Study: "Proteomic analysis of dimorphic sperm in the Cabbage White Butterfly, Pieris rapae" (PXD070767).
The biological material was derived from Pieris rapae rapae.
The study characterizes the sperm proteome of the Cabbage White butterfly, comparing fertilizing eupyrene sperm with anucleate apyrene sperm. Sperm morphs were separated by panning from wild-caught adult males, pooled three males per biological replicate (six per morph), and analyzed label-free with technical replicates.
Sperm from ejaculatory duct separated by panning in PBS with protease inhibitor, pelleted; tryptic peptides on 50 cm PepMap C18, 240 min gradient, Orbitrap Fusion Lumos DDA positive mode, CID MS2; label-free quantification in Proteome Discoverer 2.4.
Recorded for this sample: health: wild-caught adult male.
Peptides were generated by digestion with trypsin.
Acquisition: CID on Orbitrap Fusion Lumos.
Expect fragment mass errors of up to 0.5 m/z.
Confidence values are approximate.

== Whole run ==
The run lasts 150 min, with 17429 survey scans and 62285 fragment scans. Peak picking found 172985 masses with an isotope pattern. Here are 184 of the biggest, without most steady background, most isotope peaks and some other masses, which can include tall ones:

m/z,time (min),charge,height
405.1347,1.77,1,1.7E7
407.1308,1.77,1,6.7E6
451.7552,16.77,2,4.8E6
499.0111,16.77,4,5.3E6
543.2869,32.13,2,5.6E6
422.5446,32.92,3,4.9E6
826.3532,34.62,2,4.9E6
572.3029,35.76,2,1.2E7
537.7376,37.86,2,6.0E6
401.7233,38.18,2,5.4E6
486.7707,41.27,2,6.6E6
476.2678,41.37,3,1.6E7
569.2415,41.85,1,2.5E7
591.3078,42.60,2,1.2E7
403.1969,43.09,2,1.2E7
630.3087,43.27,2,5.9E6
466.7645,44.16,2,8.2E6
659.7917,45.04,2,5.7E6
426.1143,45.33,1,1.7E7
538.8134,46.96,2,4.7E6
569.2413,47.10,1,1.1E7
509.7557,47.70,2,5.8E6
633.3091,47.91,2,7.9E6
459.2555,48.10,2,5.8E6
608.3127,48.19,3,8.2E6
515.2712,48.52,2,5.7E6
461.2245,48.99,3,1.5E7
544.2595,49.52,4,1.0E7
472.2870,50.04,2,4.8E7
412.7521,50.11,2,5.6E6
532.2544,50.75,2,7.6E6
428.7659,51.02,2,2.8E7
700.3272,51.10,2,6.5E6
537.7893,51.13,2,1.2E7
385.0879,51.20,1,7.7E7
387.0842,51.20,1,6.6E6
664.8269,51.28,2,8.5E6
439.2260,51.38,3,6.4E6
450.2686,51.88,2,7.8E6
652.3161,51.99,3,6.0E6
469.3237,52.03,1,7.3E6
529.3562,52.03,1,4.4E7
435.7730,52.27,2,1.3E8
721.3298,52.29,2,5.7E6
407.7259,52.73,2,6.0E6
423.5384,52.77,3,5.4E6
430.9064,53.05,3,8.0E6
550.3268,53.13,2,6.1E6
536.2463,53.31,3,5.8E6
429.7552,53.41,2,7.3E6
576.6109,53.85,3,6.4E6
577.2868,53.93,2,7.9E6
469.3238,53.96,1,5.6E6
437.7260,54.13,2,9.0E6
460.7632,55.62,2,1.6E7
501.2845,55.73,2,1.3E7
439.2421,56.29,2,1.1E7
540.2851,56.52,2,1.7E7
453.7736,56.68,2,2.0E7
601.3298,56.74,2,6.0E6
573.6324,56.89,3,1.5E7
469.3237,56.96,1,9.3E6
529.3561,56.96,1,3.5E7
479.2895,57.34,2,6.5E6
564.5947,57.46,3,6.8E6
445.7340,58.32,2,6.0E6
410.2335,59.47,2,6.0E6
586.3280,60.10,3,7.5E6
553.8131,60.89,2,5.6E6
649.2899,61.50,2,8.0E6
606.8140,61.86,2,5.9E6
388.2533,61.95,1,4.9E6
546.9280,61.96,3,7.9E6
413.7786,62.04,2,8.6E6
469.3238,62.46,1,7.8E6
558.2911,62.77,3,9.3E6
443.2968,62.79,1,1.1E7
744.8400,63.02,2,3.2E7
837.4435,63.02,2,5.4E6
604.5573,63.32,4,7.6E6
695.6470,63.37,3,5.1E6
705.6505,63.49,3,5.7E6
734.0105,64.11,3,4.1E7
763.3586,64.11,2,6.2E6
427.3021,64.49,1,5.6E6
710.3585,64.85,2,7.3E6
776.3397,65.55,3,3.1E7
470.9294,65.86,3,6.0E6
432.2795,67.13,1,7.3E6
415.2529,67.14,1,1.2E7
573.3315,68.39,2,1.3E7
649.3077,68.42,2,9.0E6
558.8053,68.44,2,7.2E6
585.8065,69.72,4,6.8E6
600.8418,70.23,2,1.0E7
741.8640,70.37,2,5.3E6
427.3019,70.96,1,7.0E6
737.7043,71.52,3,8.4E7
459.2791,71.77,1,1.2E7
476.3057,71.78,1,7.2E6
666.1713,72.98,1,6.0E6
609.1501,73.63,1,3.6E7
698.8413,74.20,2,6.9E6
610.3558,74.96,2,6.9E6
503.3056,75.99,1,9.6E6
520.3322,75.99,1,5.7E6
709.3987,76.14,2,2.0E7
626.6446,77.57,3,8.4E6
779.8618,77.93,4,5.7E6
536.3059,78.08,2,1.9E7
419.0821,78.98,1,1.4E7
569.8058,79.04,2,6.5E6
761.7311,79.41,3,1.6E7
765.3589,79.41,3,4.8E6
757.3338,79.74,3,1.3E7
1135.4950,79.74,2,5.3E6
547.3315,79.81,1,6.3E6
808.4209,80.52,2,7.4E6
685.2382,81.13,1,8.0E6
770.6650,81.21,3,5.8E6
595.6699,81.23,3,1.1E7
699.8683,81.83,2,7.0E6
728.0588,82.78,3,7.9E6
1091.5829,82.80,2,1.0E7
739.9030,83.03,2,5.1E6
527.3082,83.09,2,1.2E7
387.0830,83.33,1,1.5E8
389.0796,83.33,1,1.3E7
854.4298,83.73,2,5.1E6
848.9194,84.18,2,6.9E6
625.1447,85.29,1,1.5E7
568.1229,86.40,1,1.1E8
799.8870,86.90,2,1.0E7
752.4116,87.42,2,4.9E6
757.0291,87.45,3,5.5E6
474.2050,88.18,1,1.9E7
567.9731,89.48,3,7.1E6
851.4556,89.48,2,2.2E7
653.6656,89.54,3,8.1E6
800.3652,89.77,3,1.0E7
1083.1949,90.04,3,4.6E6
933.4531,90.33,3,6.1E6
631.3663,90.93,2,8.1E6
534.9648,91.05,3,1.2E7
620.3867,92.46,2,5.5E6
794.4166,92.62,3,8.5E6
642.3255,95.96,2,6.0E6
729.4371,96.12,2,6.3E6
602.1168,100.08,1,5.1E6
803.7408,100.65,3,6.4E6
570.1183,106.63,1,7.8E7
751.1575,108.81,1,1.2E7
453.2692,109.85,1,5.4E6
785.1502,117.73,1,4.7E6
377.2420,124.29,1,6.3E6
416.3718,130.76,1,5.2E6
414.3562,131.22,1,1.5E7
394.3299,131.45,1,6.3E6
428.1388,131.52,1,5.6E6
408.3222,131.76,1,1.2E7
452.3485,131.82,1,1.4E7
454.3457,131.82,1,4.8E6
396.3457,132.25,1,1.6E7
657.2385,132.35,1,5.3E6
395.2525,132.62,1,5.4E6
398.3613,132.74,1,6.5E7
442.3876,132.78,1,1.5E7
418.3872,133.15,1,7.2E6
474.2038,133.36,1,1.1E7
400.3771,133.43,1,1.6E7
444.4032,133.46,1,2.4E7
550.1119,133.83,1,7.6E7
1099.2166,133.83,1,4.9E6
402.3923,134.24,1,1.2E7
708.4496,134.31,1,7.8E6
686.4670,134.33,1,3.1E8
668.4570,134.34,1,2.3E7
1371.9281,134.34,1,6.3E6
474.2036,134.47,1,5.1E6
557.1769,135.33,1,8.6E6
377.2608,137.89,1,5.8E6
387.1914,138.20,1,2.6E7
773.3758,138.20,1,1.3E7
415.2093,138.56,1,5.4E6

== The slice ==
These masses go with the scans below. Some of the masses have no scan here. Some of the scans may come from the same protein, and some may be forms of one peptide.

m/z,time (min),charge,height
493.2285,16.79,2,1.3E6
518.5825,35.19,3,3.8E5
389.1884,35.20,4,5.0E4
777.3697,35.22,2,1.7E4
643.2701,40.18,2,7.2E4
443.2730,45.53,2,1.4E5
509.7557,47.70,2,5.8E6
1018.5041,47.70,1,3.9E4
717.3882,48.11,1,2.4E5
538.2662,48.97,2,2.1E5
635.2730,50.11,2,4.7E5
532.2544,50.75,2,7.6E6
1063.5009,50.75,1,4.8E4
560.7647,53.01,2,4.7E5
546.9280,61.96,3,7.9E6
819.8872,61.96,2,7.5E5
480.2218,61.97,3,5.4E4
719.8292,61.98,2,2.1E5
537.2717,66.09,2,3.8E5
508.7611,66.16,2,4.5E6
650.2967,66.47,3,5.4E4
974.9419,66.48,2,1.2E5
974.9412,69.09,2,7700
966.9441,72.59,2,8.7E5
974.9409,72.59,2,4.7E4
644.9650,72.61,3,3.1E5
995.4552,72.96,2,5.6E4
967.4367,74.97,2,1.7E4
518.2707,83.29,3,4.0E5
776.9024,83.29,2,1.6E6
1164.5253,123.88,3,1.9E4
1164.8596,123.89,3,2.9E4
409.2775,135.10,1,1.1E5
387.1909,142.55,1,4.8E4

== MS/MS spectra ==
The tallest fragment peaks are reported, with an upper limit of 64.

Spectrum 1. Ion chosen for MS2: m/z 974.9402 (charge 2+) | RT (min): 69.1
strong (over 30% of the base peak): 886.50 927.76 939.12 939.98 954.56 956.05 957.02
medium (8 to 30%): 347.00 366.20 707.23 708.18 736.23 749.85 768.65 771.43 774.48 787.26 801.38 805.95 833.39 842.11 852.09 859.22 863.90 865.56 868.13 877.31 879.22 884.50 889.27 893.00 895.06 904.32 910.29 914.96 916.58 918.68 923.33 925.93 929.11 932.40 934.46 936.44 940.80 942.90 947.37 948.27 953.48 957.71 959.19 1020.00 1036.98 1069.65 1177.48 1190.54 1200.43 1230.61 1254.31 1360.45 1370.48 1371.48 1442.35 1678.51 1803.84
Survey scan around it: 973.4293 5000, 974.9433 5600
What each peak is: [(707.23, "y6"), (1200.43, "y11"), (1370.48, "y13"), (939.12, "y17++"), (833.39, "y8-H2O"), (1371.48, "y13 iso1")]
Top hit: AC[+57.0215]IYAGLDYAGSNAEVM[+15.9949]K (strong)
Protein: glutamine synthetase (A0A220K8L0, Pieris rapae)

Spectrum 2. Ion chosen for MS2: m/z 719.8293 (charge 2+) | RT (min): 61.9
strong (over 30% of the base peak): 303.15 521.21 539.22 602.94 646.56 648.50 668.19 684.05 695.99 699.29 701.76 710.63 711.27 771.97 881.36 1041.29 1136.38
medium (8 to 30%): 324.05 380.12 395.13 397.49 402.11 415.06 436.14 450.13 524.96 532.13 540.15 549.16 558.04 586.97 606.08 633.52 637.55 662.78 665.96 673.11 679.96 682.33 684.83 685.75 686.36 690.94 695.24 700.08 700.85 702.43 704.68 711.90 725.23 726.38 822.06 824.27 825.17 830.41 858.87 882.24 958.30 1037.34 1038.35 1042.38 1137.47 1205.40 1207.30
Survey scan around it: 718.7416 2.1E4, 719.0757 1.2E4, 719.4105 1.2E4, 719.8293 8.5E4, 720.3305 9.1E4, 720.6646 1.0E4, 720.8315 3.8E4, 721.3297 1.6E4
What each peak is: [(303.15, "y3"), (402.11, "y4"), (539.22, "y5"), (668.19, "y6"), (725.23, "y7"), (824.27, "y8"), (881.36, "y9"), (1041.29, "y10"), (602.94, "y11++"), (646.56, "y12++"), (558.04, "b4"), (1037.34, "b9"), (1136.38, "b10"), (1207.30, "b11"), (380.12, "b3-H2O"), (521.21, "y5-H2O or y10++"), (711.27, "precursor-H2O++"), (726.38, "y7 iso1"), (825.17, "y8 iso1"), (1038.35, "b9 iso1"), (1042.38, "y10 iso1"), (1137.47, "b10 iso1")]
Top hit: FSYC[+57.0215]GVGEHVAGR (very strong)
Protein: glutamine synthetase (A0A220K8L0, Pieris rapae)

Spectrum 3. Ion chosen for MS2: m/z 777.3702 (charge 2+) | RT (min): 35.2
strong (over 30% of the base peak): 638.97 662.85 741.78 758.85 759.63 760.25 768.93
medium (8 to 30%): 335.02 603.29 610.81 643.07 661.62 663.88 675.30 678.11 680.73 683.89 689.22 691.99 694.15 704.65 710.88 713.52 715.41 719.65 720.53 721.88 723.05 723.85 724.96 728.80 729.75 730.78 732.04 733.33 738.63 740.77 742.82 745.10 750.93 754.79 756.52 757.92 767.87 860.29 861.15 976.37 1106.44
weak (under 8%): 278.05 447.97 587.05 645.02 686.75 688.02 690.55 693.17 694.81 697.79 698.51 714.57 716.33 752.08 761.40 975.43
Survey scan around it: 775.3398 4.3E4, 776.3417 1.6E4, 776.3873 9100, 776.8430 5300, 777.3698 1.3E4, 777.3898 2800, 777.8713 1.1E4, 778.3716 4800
What each peak is: [(860.29, "y7"), (975.43, "y8"), (1106.44, "y9"), (638.97, "y11++"), (720.53, "y12++"), (278.05, "b2"), (335.02, "b3"), (447.97, "b4"), (694.15, "b6"), (733.33, "b7-H2O")]
Top hit: NYGLMDGEENKKR (very strong)
Protein: glutamine synthetase (A0A220K8L0, Pieris rapae)

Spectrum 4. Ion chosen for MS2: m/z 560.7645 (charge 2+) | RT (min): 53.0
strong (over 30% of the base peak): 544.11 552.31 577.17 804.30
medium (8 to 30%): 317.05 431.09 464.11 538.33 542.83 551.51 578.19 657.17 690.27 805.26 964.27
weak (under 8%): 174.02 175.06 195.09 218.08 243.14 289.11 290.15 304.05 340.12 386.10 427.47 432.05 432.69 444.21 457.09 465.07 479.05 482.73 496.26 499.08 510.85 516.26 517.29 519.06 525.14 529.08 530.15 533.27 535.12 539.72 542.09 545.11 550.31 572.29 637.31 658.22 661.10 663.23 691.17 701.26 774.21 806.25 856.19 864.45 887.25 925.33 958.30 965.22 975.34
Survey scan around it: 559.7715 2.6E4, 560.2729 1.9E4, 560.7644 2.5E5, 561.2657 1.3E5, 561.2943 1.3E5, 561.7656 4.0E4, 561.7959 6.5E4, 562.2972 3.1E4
What each peak is: [(175.06, "y1"), (304.05, "y2"), (464.11, "y3"), (577.17, "y4"), (690.27, "y5"), (804.30, "y6"), (964.27, "y7"), (317.05, "b2"), (431.09, "b3"), (544.11, "b4"), (657.17, "b5"), (551.51, "precursor-H2O++"), (432.05, "b3 iso1"), (465.07, "y3 iso1"), (545.11, "b4 iso1"), (578.19, "y4 iso1"), (658.22, "b5 iso1"), (691.17, "y5 iso1"), (805.26, "y6 iso1"), (965.22, "y7 iso1")]
Top hit: [+57.0215]-VC[+57.0215]NILC[+57.0215]ER (strong)
Protein: glutamine synthetase (A0A220K8L0, Pieris rapae)

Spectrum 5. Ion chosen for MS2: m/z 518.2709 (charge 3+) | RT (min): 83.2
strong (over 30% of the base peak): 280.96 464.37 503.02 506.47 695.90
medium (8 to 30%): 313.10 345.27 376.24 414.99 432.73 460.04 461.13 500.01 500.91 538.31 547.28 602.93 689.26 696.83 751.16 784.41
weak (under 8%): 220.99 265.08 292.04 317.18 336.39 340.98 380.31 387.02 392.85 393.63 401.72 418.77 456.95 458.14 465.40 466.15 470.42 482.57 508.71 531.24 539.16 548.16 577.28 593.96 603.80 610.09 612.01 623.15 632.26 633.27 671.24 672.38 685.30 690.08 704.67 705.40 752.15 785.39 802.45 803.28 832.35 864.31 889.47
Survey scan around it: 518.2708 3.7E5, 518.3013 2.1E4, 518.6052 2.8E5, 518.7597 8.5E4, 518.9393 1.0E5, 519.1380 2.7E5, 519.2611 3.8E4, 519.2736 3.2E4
What each peak is: [(317.18, "y3"), (531.24, "y5"), (632.26, "y6"), (689.26, "y7"), (345.27, "y7++"), (802.45, "y8"), (401.72, "y8++"), (547.28, "y10++"), (460.04, "b4"), (623.15, "b5"), (751.16, "b6"), (376.24, "b6++"), (864.31, "b7"), (432.73, "b7++"), (784.41, "y8-H2O"), (538.31, "y10-H2O++"), (602.93, "y11-H2O++"), (695.90, "y12-H2O++"), (313.10, "b3-H2O"), (503.02, "b9-H2O++"), (690.08, "y7 iso1"), (752.15, "b6 iso1"), (785.39, "y8-H2O iso1")]
Top hit: GSWEYQIGTTLGIK (very strong)
Protein: glutamine synthetase (A0A220K8L0, Pieris rapae)

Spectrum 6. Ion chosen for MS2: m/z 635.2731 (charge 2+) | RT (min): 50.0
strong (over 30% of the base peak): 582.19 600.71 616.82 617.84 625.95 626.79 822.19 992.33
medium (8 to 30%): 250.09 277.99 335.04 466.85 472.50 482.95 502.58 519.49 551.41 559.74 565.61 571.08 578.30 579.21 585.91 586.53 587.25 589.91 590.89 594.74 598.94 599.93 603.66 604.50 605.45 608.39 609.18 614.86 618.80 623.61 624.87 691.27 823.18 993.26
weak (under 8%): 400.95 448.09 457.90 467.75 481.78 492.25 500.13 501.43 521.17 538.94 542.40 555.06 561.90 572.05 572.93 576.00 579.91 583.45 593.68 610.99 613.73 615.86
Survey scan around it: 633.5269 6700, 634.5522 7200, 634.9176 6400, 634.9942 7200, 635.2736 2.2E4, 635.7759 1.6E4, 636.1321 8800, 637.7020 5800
Compared with scan 3, this peptide measures about 284.19 Da lighter. The peaks in common include that scan's b2, b3 and b4. Moved by the same mass, divided by the ion's charge: that scan's y8 to 691.27 (y6 here), y9 to 822.19 (y7 here), y12++ to 578.30 (y10++ here).
What each peak is: [(691.27, "y6"), (822.19, "y7"), (992.33, "y9"), (578.30, "y10++"), (277.99, "b2"), (335.04, "b3"), (448.09, "b4"), (250.09, "a2"), (625.95, "precursor-H2O++"), (823.18, "y7 iso1"), (993.26, "y9 iso1")]
Top hit: NYGLMDGEENK (very strong)
Protein: glutamine synthetase (A0A220K8L0, Pieris rapae)

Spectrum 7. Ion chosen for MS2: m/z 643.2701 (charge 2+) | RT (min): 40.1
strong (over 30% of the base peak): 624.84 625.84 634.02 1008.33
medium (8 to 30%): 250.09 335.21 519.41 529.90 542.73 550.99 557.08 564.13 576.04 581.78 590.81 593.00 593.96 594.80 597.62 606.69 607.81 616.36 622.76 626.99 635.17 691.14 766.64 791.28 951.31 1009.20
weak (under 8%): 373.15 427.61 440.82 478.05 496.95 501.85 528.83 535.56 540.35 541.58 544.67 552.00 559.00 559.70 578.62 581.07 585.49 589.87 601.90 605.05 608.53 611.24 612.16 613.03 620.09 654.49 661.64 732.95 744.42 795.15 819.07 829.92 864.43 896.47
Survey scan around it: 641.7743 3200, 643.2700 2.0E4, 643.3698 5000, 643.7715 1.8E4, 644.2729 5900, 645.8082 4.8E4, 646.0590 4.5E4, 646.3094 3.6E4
Relative to scan 6, the neutral mass is about 15.99 Da heavier. The peaks in common include that scan's b3 and y6. Shifted by that mass: scan 6's y9 to 1008.33.
What each peak is: [(576.04, "y5"), (691.14, "y6"), (951.31, "y8"), (1008.33, "y9"), (335.21, "b3"), (373.15, "y3-NH3"), (250.09, "a2"), (634.02, "precursor-H2O++"), (1009.20, "y9 iso1")]
Top hit: NYGLM[+15.9949]DGEENK (very strong)
Protein: glutamine synthetase (A0A220K8L0, Pieris rapae)

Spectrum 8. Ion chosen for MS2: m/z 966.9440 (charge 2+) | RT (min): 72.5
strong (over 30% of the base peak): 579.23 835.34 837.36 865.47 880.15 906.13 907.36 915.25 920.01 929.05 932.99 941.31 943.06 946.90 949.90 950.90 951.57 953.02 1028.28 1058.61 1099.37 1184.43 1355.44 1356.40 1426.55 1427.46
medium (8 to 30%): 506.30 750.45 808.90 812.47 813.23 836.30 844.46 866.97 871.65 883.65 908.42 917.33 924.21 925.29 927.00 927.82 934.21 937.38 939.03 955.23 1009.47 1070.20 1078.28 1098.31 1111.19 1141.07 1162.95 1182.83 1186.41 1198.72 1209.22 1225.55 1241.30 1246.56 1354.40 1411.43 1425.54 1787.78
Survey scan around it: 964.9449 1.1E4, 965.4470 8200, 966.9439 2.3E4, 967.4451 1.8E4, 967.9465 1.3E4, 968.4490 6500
What each peak is: [(506.30, "y4"), (835.34, "y8"), (906.13, "y9"), (1184.43, "y11"), (1354.40, "y13"), (1425.54, "y14"), (579.23, "b5"), (1098.31, "b10"), (1427.46, "b14"), (1009.47, "b9-H2O")]
Top hit: AC[+57.0215]IYAGLDYAGSNAEVMK (strong)
Protein: glutamine synthetase (A0A220K8L0, Pieris rapae)

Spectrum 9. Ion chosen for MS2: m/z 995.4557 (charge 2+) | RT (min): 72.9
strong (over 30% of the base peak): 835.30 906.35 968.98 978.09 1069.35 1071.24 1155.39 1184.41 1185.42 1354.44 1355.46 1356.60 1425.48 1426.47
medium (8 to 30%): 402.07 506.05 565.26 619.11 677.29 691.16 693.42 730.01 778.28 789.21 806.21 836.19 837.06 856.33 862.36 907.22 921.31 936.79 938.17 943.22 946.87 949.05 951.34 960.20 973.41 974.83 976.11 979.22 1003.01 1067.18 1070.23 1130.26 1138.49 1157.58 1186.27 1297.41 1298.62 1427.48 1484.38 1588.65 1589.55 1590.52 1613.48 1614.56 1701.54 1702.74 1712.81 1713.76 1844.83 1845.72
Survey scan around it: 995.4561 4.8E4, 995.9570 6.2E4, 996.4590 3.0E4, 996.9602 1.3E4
Relative to scan 8, the neutral mass is about 57.02 Da heavier. Recurring here: scan 8's y4, y8, y9, y11, y13 and y14. Moved by the same mass: that scan's b10 to 1155.39.
What each peak is: [(506.05, "y4"), (691.16, "y6"), (778.28, "y7"), (835.30, "y8"), (906.35, "y9"), (1069.35, "y10"), (1184.41, "y11"), (1297.41, "y12"), (1354.44, "y13"), (1425.48, "y14"), (1588.65, "y15"), (402.07, "b3"), (565.26, "b4"), (806.21, "b7"), (921.31, "b8"), (1155.39, "b10"), (1613.48, "b15"), (619.11, "b5-NH3"), (789.21, "b7-NH3"), (836.19, "y8 iso1"), (907.22, "y9 iso1"), (1070.23, "y10 iso1"), (1185.42, "y11 iso1"), (1355.46, "y13 iso1"), (1589.55, "y15 iso1"), (1614.56, "b15 iso1")]
Top hit: [+57.0215]-AC[+57.0215]IYAGLDYAGSNAEVMK (moderate)
Protein: glutamine synthetase (A0A220K8L0, Pieris rapae), if the peptide is right

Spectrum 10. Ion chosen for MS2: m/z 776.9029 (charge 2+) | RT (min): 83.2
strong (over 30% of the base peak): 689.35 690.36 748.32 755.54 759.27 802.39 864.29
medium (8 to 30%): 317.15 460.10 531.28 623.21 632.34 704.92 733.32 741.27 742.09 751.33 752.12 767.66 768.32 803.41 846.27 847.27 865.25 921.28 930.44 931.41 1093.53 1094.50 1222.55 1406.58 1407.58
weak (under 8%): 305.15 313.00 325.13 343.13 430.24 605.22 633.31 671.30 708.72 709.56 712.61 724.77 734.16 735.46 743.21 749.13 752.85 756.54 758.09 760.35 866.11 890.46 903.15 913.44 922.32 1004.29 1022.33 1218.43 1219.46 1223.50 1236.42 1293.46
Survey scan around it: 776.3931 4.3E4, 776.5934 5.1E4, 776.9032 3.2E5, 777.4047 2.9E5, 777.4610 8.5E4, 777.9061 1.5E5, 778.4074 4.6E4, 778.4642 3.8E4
The same neutral mass as scan 5, at another charge and at about the same time. Recurring here: scan 5's b5, b6, b7, y3, y5, y6, y7 and y8.
What each peak is: [(317.15, "y3"), (430.24, "y4"), (531.28, "y5"), (632.34, "y6"), (689.35, "y7"), (802.39, "y8"), (930.44, "y9"), (1093.53, "y10"), (1222.55, "y11"), (704.92, "y12++"), (748.32, "y13++"), (460.10, "b4"), (623.21, "b5"), (751.33, "b6"), (864.29, "b7"), (921.28, "b8"), (1022.33, "b9"), (1236.42, "b11"), (1293.46, "b12"), (1406.58, "b13"), (671.30, "y7-H2O"), (913.44, "y9-NH3"), (313.00, "b3-H2O"), (605.22, "b5-H2O"), (733.32, "b6-H2O"), (846.27, "b7-H2O"), (1004.29, "b9-H2O"), (1218.43, "b11-H2O"), (767.66, "precursor-H2O++"), (633.31, "y6 iso1"), (690.36, "y7 iso1"), (803.41, "y8 iso1"), (865.25, "b7 iso1"), (922.32, "b8 iso1"), (931.41, "y9 iso1"), (1094.50, "y10 iso1"), (1223.50, "y11 iso1"), (1407.58, "b13 iso1")]
Top hit: GSWEYQIGTTLGIK (very strong)
Protein: glutamine synthetase (A0A220K8L0, Pieris rapae)

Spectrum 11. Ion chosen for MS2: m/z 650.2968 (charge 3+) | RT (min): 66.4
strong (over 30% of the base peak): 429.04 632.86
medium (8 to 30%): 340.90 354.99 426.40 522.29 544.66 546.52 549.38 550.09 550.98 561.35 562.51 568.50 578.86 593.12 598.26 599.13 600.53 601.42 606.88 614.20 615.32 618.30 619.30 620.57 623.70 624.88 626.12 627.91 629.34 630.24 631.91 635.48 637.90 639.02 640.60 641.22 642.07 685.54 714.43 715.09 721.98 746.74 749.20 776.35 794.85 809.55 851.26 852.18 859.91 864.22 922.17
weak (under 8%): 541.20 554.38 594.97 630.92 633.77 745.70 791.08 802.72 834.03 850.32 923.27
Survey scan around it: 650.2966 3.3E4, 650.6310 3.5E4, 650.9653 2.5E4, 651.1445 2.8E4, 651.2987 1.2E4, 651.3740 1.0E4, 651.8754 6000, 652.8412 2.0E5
Against scan 8, the neutral mass is about 16.00 Da heavier. Moved by the same mass: that scan's y4 to 522.29, y8 to 851.26, y9 to 922.17.
What each peak is: [(522.29, "y4"), (593.12, "y5"), (851.26, "y8"), (922.17, "y9"), (802.72, "y15++"), (749.20, "b7"), (864.22, "b8"), (714.43, "b14++"), (850.32, "y16-H2O++"), (852.18, "y8 iso1"), (923.27, "y9 iso1")]
Top hit: AC[+57.0215]IYAGLDYAGSNAEVM[+15.9949]K (very strong)
Protein: glutamine synthetase (A0A220K8L0, Pieris rapae)

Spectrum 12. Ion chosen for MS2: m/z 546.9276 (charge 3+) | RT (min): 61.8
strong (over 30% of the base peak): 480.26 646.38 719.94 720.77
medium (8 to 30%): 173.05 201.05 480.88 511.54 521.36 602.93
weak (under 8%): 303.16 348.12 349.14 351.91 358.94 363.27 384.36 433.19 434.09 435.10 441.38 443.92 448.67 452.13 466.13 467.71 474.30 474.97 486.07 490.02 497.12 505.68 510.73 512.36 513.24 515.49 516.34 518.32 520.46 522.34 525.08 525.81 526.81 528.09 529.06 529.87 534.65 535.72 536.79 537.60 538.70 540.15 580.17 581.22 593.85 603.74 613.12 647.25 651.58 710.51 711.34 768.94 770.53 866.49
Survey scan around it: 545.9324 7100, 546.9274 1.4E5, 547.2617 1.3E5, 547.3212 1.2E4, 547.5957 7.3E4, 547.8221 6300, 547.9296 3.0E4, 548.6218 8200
Against scan 2, the neutral mass is about 200.12 Da heavier. The two peak together, so the shorter may have broken off the longer in the ion source. The peaks in common include that scan's y3, y11++ and y12++.
What each peak is: [(303.16, "y3"), (363.27, "y7++"), (441.38, "y9++"), (521.36, "y10++"), (602.93, "y11++"), (646.38, "y12++"), (719.94, "y13++"), (480.26, "y13+++"), (201.05, "b2"), (348.12, "b3"), (435.10, "b4"), (173.05, "a2")]
Top hit: SLFSYC[+57.0215]GVGEHVAGR (strong)
Protein: glutamine synthetase (A0A220K8L0, Pieris rapae)

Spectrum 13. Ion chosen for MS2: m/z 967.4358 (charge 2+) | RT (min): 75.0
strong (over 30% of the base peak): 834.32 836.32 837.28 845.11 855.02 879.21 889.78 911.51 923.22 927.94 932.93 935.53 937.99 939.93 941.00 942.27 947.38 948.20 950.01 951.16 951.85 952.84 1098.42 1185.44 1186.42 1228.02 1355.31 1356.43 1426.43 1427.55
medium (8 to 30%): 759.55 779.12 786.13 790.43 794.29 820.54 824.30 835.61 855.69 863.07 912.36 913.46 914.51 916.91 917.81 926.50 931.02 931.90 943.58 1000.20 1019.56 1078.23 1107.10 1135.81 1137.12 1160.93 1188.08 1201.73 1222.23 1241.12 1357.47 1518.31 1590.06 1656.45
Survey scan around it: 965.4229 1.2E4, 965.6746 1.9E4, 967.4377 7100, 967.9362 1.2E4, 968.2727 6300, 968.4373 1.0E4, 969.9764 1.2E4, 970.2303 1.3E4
What each peak is: [(836.32, "y8"), (1185.44, "y11"), (1426.43, "y14"), (1098.42, "b10"), (1186.42, "y11 iso1"), (1427.55, "y14 iso1")]
Top hit: AC[+57.0215]IYAGLDYAGSN[+0.9840]AEVMK (strong)
Protein: glutamine synthetase (A0A220K8L0, Pieris rapae)

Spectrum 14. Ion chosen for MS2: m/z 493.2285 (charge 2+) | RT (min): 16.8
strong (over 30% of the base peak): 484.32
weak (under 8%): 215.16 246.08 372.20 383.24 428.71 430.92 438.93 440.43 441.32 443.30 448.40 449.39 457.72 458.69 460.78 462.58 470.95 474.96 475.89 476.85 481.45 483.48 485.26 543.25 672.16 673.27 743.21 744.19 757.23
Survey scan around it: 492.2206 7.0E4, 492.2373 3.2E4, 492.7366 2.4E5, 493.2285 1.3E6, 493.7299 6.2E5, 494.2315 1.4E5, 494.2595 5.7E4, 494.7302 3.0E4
What each peak is: [(543.25, "y4"), (672.16, "y5"), (743.21, "y6"), (372.20, "y6++"), (428.71, "y7++"), (443.30, "b4"), (215.16, "a2"), (484.32, "precursor-H2O++"), (744.19, "y6 iso1")]
Top hit: EIAEC[+57.0215]HAR (very strong)
Protein: glutamine synthetase (A0A220K8L0, Pieris rapae)

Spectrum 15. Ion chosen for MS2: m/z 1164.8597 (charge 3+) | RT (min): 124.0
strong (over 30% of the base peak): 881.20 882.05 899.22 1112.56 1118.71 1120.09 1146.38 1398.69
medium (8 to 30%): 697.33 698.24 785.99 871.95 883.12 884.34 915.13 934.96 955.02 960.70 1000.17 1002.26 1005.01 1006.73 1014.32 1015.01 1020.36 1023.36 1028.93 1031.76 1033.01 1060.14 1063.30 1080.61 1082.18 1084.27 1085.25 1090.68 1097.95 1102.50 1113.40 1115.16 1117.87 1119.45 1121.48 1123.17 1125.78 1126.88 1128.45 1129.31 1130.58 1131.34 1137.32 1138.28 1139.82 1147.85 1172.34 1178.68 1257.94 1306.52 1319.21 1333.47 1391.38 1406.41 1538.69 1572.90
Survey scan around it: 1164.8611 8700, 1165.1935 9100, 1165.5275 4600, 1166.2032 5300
What each peak is: [(697.33, "y6"), (1014.32, "y8"), (1129.31, "y9"), (1391.38, "y11"), (1538.69, "y12"), (1031.76, "y16++"), (1319.21, "y21++"), (1002.26, "b8"), (1172.34, "b10"), (698.24, "y6 iso1")]
Top hit: ISNQEPWFGIEQEYTMFDFDMWPIGWPK selected as M+1 (very weak); else ISN[+0.9840]QEPWFGIEQEYTMFDFDMWPIGWPK (very weak); else ISNQEPWFGIEQ[+0.9840]EYTMFDFDMWPIGWPK (very weak); else ISNLEPWFGIEQEYTM[+15.9949]FDFDMWPIGWPK (very weak)
Protein: glutamine synthetase (A0A220K8L0, Pieris rapae), if the peptide is right

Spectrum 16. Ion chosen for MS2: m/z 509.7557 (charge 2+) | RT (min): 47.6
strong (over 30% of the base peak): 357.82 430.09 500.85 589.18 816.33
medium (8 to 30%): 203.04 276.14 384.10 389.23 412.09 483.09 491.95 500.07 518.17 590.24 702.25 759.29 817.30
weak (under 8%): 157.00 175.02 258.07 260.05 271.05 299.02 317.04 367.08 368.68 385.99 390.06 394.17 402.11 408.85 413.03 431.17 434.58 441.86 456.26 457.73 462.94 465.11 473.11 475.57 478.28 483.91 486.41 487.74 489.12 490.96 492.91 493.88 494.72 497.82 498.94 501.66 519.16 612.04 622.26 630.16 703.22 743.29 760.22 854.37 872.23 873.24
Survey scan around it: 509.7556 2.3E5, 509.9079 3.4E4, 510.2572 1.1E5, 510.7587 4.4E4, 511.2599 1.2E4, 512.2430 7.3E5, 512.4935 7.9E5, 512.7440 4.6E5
What each peak is: [(276.14, "y2"), (389.23, "y3"), (518.17, "y4"), (589.18, "y5"), (702.25, "y6"), (759.29, "y7"), (816.33, "y8"), (203.04, "b2"), (260.05, "b3"), (317.04, "b4"), (430.09, "b5"), (630.16, "b7"), (743.29, "b8"), (872.23, "b9"), (258.07, "y2-H2O"), (299.02, "b4-H2O"), (412.09, "b5-H2O"), (483.09, "b6-H2O"), (854.37, "b9-H2O"), (175.02, "a2"), (500.85, "precursor-H2O++"), (390.06, "y3 iso1"), (413.03, "b5-H2O iso1"), (431.17, "b5 iso1"), (483.91, "b6-H2O iso1"), (519.16, "y4 iso1"), (590.24, "y5 iso1"), (703.22, "y6 iso1"), (760.22, "y7 iso1"), (817.30, "y8 iso1")]
Top hit: SDGGLAEIEK (very strong)
Protein: glutamine synthetase (A0A220K8L0, Pieris rapae)

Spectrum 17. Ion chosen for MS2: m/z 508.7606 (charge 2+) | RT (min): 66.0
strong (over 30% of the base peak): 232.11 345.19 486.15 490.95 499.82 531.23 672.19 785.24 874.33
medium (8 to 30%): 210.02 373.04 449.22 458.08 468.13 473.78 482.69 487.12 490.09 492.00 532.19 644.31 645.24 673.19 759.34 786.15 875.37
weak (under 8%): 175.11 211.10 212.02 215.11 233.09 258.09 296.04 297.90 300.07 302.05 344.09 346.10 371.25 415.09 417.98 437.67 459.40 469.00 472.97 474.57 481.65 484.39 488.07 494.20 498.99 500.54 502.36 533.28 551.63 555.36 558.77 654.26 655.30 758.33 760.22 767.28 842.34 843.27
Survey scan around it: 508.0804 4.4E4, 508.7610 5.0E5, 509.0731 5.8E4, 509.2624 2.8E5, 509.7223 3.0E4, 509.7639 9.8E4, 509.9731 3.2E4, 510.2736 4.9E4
What each peak is: [(175.11, "y1"), (232.11, "y2"), (345.19, "y3"), (531.23, "y4"), (644.31, "y5"), (759.34, "y6"), (874.33, "y7"), (437.67, "y7++"), (258.09, "b3"), (373.04, "b4"), (486.15, "b5"), (672.19, "b6"), (785.24, "b7"), (842.34, "b8"), (215.11, "y2-NH3"), (468.13, "b5-H2O"), (654.26, "b6-H2O"), (767.28, "b7-H2O"), (499.82, "precursor-H2O++"), (469.00, "b5-H2O iso1"), (487.12, "b5 iso1"), (532.19, "y4 iso1"), (645.24, "y5 iso1"), (673.19, "b6 iso1"), (760.22, "y6 iso1"), (786.15, "b7 iso1"), (875.37, "y7 iso1")]
Top hit: AADDLWLGR (weak); else AADDLWIGR (weak)
Mass alone cannot separate the I and L versions.
Protein: glutamine synthetase (A0A220K8L0, Pieris rapae)

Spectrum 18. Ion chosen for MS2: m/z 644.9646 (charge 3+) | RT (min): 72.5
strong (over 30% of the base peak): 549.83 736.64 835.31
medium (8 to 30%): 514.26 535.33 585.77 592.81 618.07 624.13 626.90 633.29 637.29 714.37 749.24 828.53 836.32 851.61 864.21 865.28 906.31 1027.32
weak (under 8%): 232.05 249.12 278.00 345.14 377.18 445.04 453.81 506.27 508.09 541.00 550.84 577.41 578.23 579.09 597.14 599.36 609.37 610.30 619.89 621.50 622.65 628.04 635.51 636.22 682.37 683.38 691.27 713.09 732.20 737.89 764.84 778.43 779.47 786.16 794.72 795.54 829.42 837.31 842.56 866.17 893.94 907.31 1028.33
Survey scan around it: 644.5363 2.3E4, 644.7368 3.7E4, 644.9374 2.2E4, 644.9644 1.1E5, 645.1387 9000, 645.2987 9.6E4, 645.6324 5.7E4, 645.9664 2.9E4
The same neutral mass as scan 8, in a different charge state and at about the same time. The peaks in common include that scan's b5, y4, y8 and y9.
What each peak is: [(278.00, "y2"), (377.18, "y3"), (506.27, "y4"), (691.27, "y6"), (835.31, "y8"), (906.31, "y9"), (535.33, "y10++"), (592.81, "y11++"), (794.72, "y15++"), (851.61, "y16++"), (232.05, "b2"), (345.14, "b3"), (508.09, "b4"), (579.09, "b5"), (636.22, "b6"), (749.24, "b7"), (864.21, "b8"), (1027.32, "b9"), (514.26, "b9++"), (549.83, "b10++"), (578.23, "b11++"), (714.37, "b14++"), (828.53, "b16++"), (618.07, "b6-H2O"), (865.28, "b8 iso1"), (907.31, "y9 iso1"), (1028.33, "b9 iso1")]
Top hit: AC[+57.0215]IYAGLDYAGSNAEVMK (very strong)
Protein: glutamine synthetase (A0A220K8L0, Pieris rapae)

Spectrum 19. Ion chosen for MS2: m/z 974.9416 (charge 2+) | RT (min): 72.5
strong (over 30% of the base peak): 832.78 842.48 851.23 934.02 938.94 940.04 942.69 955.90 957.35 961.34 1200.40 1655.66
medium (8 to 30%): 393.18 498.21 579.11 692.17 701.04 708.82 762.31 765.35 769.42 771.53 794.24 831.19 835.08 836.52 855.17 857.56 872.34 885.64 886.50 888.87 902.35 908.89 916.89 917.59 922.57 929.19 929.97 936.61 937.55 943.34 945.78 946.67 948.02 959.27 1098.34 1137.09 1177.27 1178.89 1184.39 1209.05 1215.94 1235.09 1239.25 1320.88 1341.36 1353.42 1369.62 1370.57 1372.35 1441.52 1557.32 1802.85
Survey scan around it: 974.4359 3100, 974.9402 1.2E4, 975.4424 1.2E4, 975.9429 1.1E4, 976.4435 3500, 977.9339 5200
Against scan 8, the neutral mass is about 16.00 Da heavier. Recurring here: that scan's b5 and b10. Moved by the same mass: scan 8's y8 to 851.23, y9 to 922.57, y11 to 1200.40, y13 to 1370.57, y14 to 1441.52.
What each peak is: [(393.18, "y3"), (794.24, "y7"), (851.23, "y8"), (922.57, "y9"), (1200.40, "y11"), (1370.57, "y13"), (1441.52, "y14"), (579.11, "b5"), (1098.34, "b10"), (1655.66, "b16"), (1802.85, "b17"), (1353.42, "y13-NH3")]
Top hit: AC[+57.0215]IYAGLDYAGSNAEVM[+15.9949]K (very strong)
Protein: glutamine synthetase (A0A220K8L0, Pieris rapae)

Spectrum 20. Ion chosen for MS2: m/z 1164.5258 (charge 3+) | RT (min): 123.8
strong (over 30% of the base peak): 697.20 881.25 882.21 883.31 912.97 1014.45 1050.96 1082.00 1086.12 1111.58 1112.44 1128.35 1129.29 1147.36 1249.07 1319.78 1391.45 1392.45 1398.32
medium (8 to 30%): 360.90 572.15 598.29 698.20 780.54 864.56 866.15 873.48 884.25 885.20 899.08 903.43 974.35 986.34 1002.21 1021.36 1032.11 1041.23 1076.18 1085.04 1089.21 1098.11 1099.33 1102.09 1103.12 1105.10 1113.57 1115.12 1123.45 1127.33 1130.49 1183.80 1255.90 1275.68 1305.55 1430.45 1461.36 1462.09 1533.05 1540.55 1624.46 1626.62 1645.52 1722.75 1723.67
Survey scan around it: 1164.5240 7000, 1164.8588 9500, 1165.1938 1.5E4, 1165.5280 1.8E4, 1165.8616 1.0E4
What each peak is: [(697.20, "y6"), (883.31, "y7"), (1014.45, "y8"), (1129.29, "y9"), (1391.45, "y11"), (1032.11, "y16++"), (572.15, "b5"), (1002.21, "b8"), (1050.96, "b17++"), (1398.32, "b22++"), (1624.46, "b26++"), (1041.23, "b9-H2O"), (1540.55, "b13-H2O"), (974.35, "a8"), (884.25, "y7 iso1"), (1130.49, "y9 iso1"), (1392.45, "y11 iso1")]
Top hit: ISNQEPWFGIEQEYTMFDFDMWPIGWPK (strong)
Protein: glutamine synthetase (A0A220K8L0, Pieris rapae)

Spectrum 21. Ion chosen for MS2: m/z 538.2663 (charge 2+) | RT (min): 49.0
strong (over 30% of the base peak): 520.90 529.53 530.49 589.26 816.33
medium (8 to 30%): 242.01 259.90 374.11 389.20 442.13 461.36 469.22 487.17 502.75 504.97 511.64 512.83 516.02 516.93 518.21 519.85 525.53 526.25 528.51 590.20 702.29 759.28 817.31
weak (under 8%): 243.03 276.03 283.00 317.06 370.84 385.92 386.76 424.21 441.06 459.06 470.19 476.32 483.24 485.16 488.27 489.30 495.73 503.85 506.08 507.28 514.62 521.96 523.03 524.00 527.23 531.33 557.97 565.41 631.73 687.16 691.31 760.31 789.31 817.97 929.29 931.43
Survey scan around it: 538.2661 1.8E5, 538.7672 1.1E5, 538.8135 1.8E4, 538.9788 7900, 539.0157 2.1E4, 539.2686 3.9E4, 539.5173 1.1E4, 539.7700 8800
Against scan 16, the neutral mass is about 57.02 Da heavier. The peaks in common include that scan's y2, y3, y4, y5, y6, y7 and y8. Shifted by that mass: that scan's b2 to 259.90, b3 to 317.06, b4 to 374.11, b5 to 487.17, b7 to 687.16.
What each peak is: [(276.03, "y2"), (389.20, "y3"), (518.21, "y4"), (589.26, "y5"), (702.29, "y6"), (759.28, "y7"), (816.33, "y8"), (931.43, "y9"), (259.90, "b2"), (317.06, "b3"), (374.11, "b4"), (487.17, "b5"), (687.16, "b7"), (929.29, "b9"), (242.01, "b2-H2O"), (469.22, "b5-H2O"), (529.53, "precursor-H2O++"), (488.27, "b5 iso1"), (590.20, "y5 iso1"), (760.31, "y7 iso1"), (817.31, "y8 iso1")]
Top hit: [+57.0215]-SDGGLAEIEK (moderate)
Protein: glutamine synthetase (A0A220K8L0, Pieris rapae), if the peptide is right

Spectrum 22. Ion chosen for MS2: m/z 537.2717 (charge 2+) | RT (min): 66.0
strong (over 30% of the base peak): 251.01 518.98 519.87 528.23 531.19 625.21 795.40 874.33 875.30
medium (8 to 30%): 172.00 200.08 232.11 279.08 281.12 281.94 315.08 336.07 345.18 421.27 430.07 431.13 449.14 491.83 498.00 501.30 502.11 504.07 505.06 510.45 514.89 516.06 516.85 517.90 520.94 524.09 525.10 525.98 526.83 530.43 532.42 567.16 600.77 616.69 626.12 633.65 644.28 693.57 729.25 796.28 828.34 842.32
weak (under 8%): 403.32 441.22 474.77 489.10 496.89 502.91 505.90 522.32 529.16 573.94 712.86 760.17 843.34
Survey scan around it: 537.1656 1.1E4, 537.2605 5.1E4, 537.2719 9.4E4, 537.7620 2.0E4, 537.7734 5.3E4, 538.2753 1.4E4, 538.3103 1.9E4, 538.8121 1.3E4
What each peak is: [(232.11, "y2"), (345.18, "y3"), (531.19, "y4"), (644.28, "y5"), (874.33, "y7"), (200.08, "b2"), (315.08, "b3"), (430.07, "b4"), (729.25, "b6"), (842.32, "b7"), (172.00, "a2"), (528.23, "precursor-H2O++"), (843.34, "b7 iso1"), (875.30, "y7 iso1")]
Top hit: [+57.0215]-AADDLWIGR (weak); else [+57.0215]-AADDLWLGR (very weak)
Mass alone cannot separate the I and L versions.
Protein: glutamine synthetase (A0A220K8L0, Pieris rapae), if the peptide is right

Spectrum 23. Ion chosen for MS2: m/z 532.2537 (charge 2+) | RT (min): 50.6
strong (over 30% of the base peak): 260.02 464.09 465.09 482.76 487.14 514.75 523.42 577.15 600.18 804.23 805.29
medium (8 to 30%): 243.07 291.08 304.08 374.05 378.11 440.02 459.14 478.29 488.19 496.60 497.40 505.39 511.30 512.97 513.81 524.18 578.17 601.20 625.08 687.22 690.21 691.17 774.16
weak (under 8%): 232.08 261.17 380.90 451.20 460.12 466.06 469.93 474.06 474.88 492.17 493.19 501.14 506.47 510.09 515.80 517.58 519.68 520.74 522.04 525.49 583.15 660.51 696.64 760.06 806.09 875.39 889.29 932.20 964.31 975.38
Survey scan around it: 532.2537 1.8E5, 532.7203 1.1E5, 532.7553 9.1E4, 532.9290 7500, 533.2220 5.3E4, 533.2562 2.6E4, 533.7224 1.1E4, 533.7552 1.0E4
Against scan 4, this peptide measures about 57.02 Da lighter. The peaks in common include scan 4's y2, y3, y4, y5, y6 and y7. Shifted by that mass: that scan's b2 to 260.02, b3 to 374.05, b4 to 487.14, b5 to 600.18.
What each peak is: [(304.08, "y2"), (464.09, "y3"), (577.15, "y4"), (690.21, "y5"), (804.23, "y6"), (964.31, "y7"), (482.76, "y7++"), (260.02, "b2"), (374.05, "b3"), (487.14, "b4"), (600.18, "b5"), (889.29, "b7"), (583.15, "b5-NH3"), (232.08, "a2"), (459.14, "a4"), (523.42, "precursor-H2O++"), (488.19, "b4 iso1"), (578.17, "y4 iso1"), (601.20, "b5 iso1"), (691.17, "y5 iso1"), (805.29, "y6 iso1")]
Top hit: VC[+57.0215]NILC[+57.0215]ER (very strong)
Protein: glutamine synthetase (A0A220K8L0, Pieris rapae)

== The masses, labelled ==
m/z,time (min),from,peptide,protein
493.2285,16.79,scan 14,EIAEC[+57.0215]HAR,glutamine synthetase (A0A220K8L0)
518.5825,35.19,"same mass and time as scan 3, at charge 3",NYGLMDGEENKKR,glutamine synthetase (A0A220K8L0)
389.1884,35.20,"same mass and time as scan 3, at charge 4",NYGLMDGEENKKR,glutamine synthetase (A0A220K8L0)
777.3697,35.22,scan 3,NYGLMDGEENKKR,glutamine synthetase (A0A220K8L0)
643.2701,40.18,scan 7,NYGLM[+15.9949]DGEENK,glutamine synthetase (A0A220K8L0)
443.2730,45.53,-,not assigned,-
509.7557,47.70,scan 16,SDGGLAEIEK,glutamine synthetase (A0A220K8L0)
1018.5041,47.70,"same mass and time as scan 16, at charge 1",SDGGLAEIEK,glutamine synthetase (A0A220K8L0)
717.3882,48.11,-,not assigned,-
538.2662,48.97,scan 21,[+57.0215]-SDGGLAEIEK (uncertain),"glutamine synthetase (A0A220K8L0), if the peptide is right"
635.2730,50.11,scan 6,NYGLMDGEENK,glutamine synthetase (A0A220K8L0)
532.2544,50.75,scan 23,VC[+57.0215]NILC[+57.0215]ER,glutamine synthetase (A0A220K8L0)
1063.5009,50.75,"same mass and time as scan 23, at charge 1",VC[+57.0215]NILC[+57.0215]ER,glutamine synthetase (A0A220K8L0)
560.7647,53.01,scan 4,[+57.0215]-VC[+57.0215]NILC[+57.0215]ER,glutamine synthetase (A0A220K8L0)
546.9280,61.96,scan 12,SLFSYC[+57.0215]GVGEHVAGR,glutamine synthetase (A0A220K8L0)
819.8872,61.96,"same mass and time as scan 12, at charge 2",SLFSYC[+57.0215]GVGEHVAGR,glutamine synthetase (A0A220K8L0)
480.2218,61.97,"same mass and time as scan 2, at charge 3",FSYC[+57.0215]GVGEHVAGR,glutamine synthetase (A0A220K8L0)
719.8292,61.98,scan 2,FSYC[+57.0215]GVGEHVAGR,glutamine synthetase (A0A220K8L0)
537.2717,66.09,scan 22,[+57.0215]-AADDLWIGR (uncertain),"glutamine synthetase (A0A220K8L0), if the peptide is right"
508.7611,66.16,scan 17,AADDLWLGR (I or L uncertain),glutamine synthetase (A0A220K8L0)
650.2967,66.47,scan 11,AC[+57.0215]IYAGLDYAGSNAEVM[+15.9949]K,glutamine synthetase (A0A220K8L0)
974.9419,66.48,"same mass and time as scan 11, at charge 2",AC[+57.0215]IYAGLDYAGSNAEVM[+15.9949]K,glutamine synthetase (A0A220K8L0)
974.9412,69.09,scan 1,AC[+57.0215]IYAGLDYAGSNAEVM[+15.9949]K,glutamine synthetase (A0A220K8L0)
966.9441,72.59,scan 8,AC[+57.0215]IYAGLDYAGSNAEVMK,glutamine synthetase (A0A220K8L0)
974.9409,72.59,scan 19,AC[+57.0215]IYAGLDYAGSNAEVM[+15.9949]K,glutamine synthetase (A0A220K8L0)
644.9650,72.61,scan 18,AC[+57.0215]IYAGLDYAGSNAEVMK,glutamine synthetase (A0A220K8L0)
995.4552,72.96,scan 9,[+57.0215]-AC[+57.0215]IYAGLDYAGSNAEVMK (uncertain),"glutamine synthetase (A0A220K8L0), if the peptide is right"
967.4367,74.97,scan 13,AC[+57.0215]IYAGLDYAGSN[+0.9840]AEVMK,glutamine synthetase (A0A220K8L0)
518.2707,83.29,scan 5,GSWEYQIGTTLGIK,glutamine synthetase (A0A220K8L0)
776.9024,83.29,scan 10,GSWEYQIGTTLGIK,glutamine synthetase (A0A220K8L0)
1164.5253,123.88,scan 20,ISNQEPWFGIEQEYTMFDFDMWPIGWPK,glutamine synthetase (A0A220K8L0)
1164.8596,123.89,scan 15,ISNQEPWFGIEQEYTMFDFDMWPIGWPK selected as M+1 (only a guess),"glutamine synthetase (A0A220K8L0), if the peptide is right"
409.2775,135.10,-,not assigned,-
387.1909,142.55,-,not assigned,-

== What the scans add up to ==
- Scans 1, 2, 3, 4, 5, 6, 7, 8, 10, 11, 12, 13, 14, 16, 17, 18, 19, 20 and 23: 11 peptides of glutamine synthetase (A0A220K8L0, Pieris rapae). These scans cover residues 171-198, 207-270, 311-328 and 335-347 of its 409 residues. Scans 9, 15, 21 and 22 may belong here too.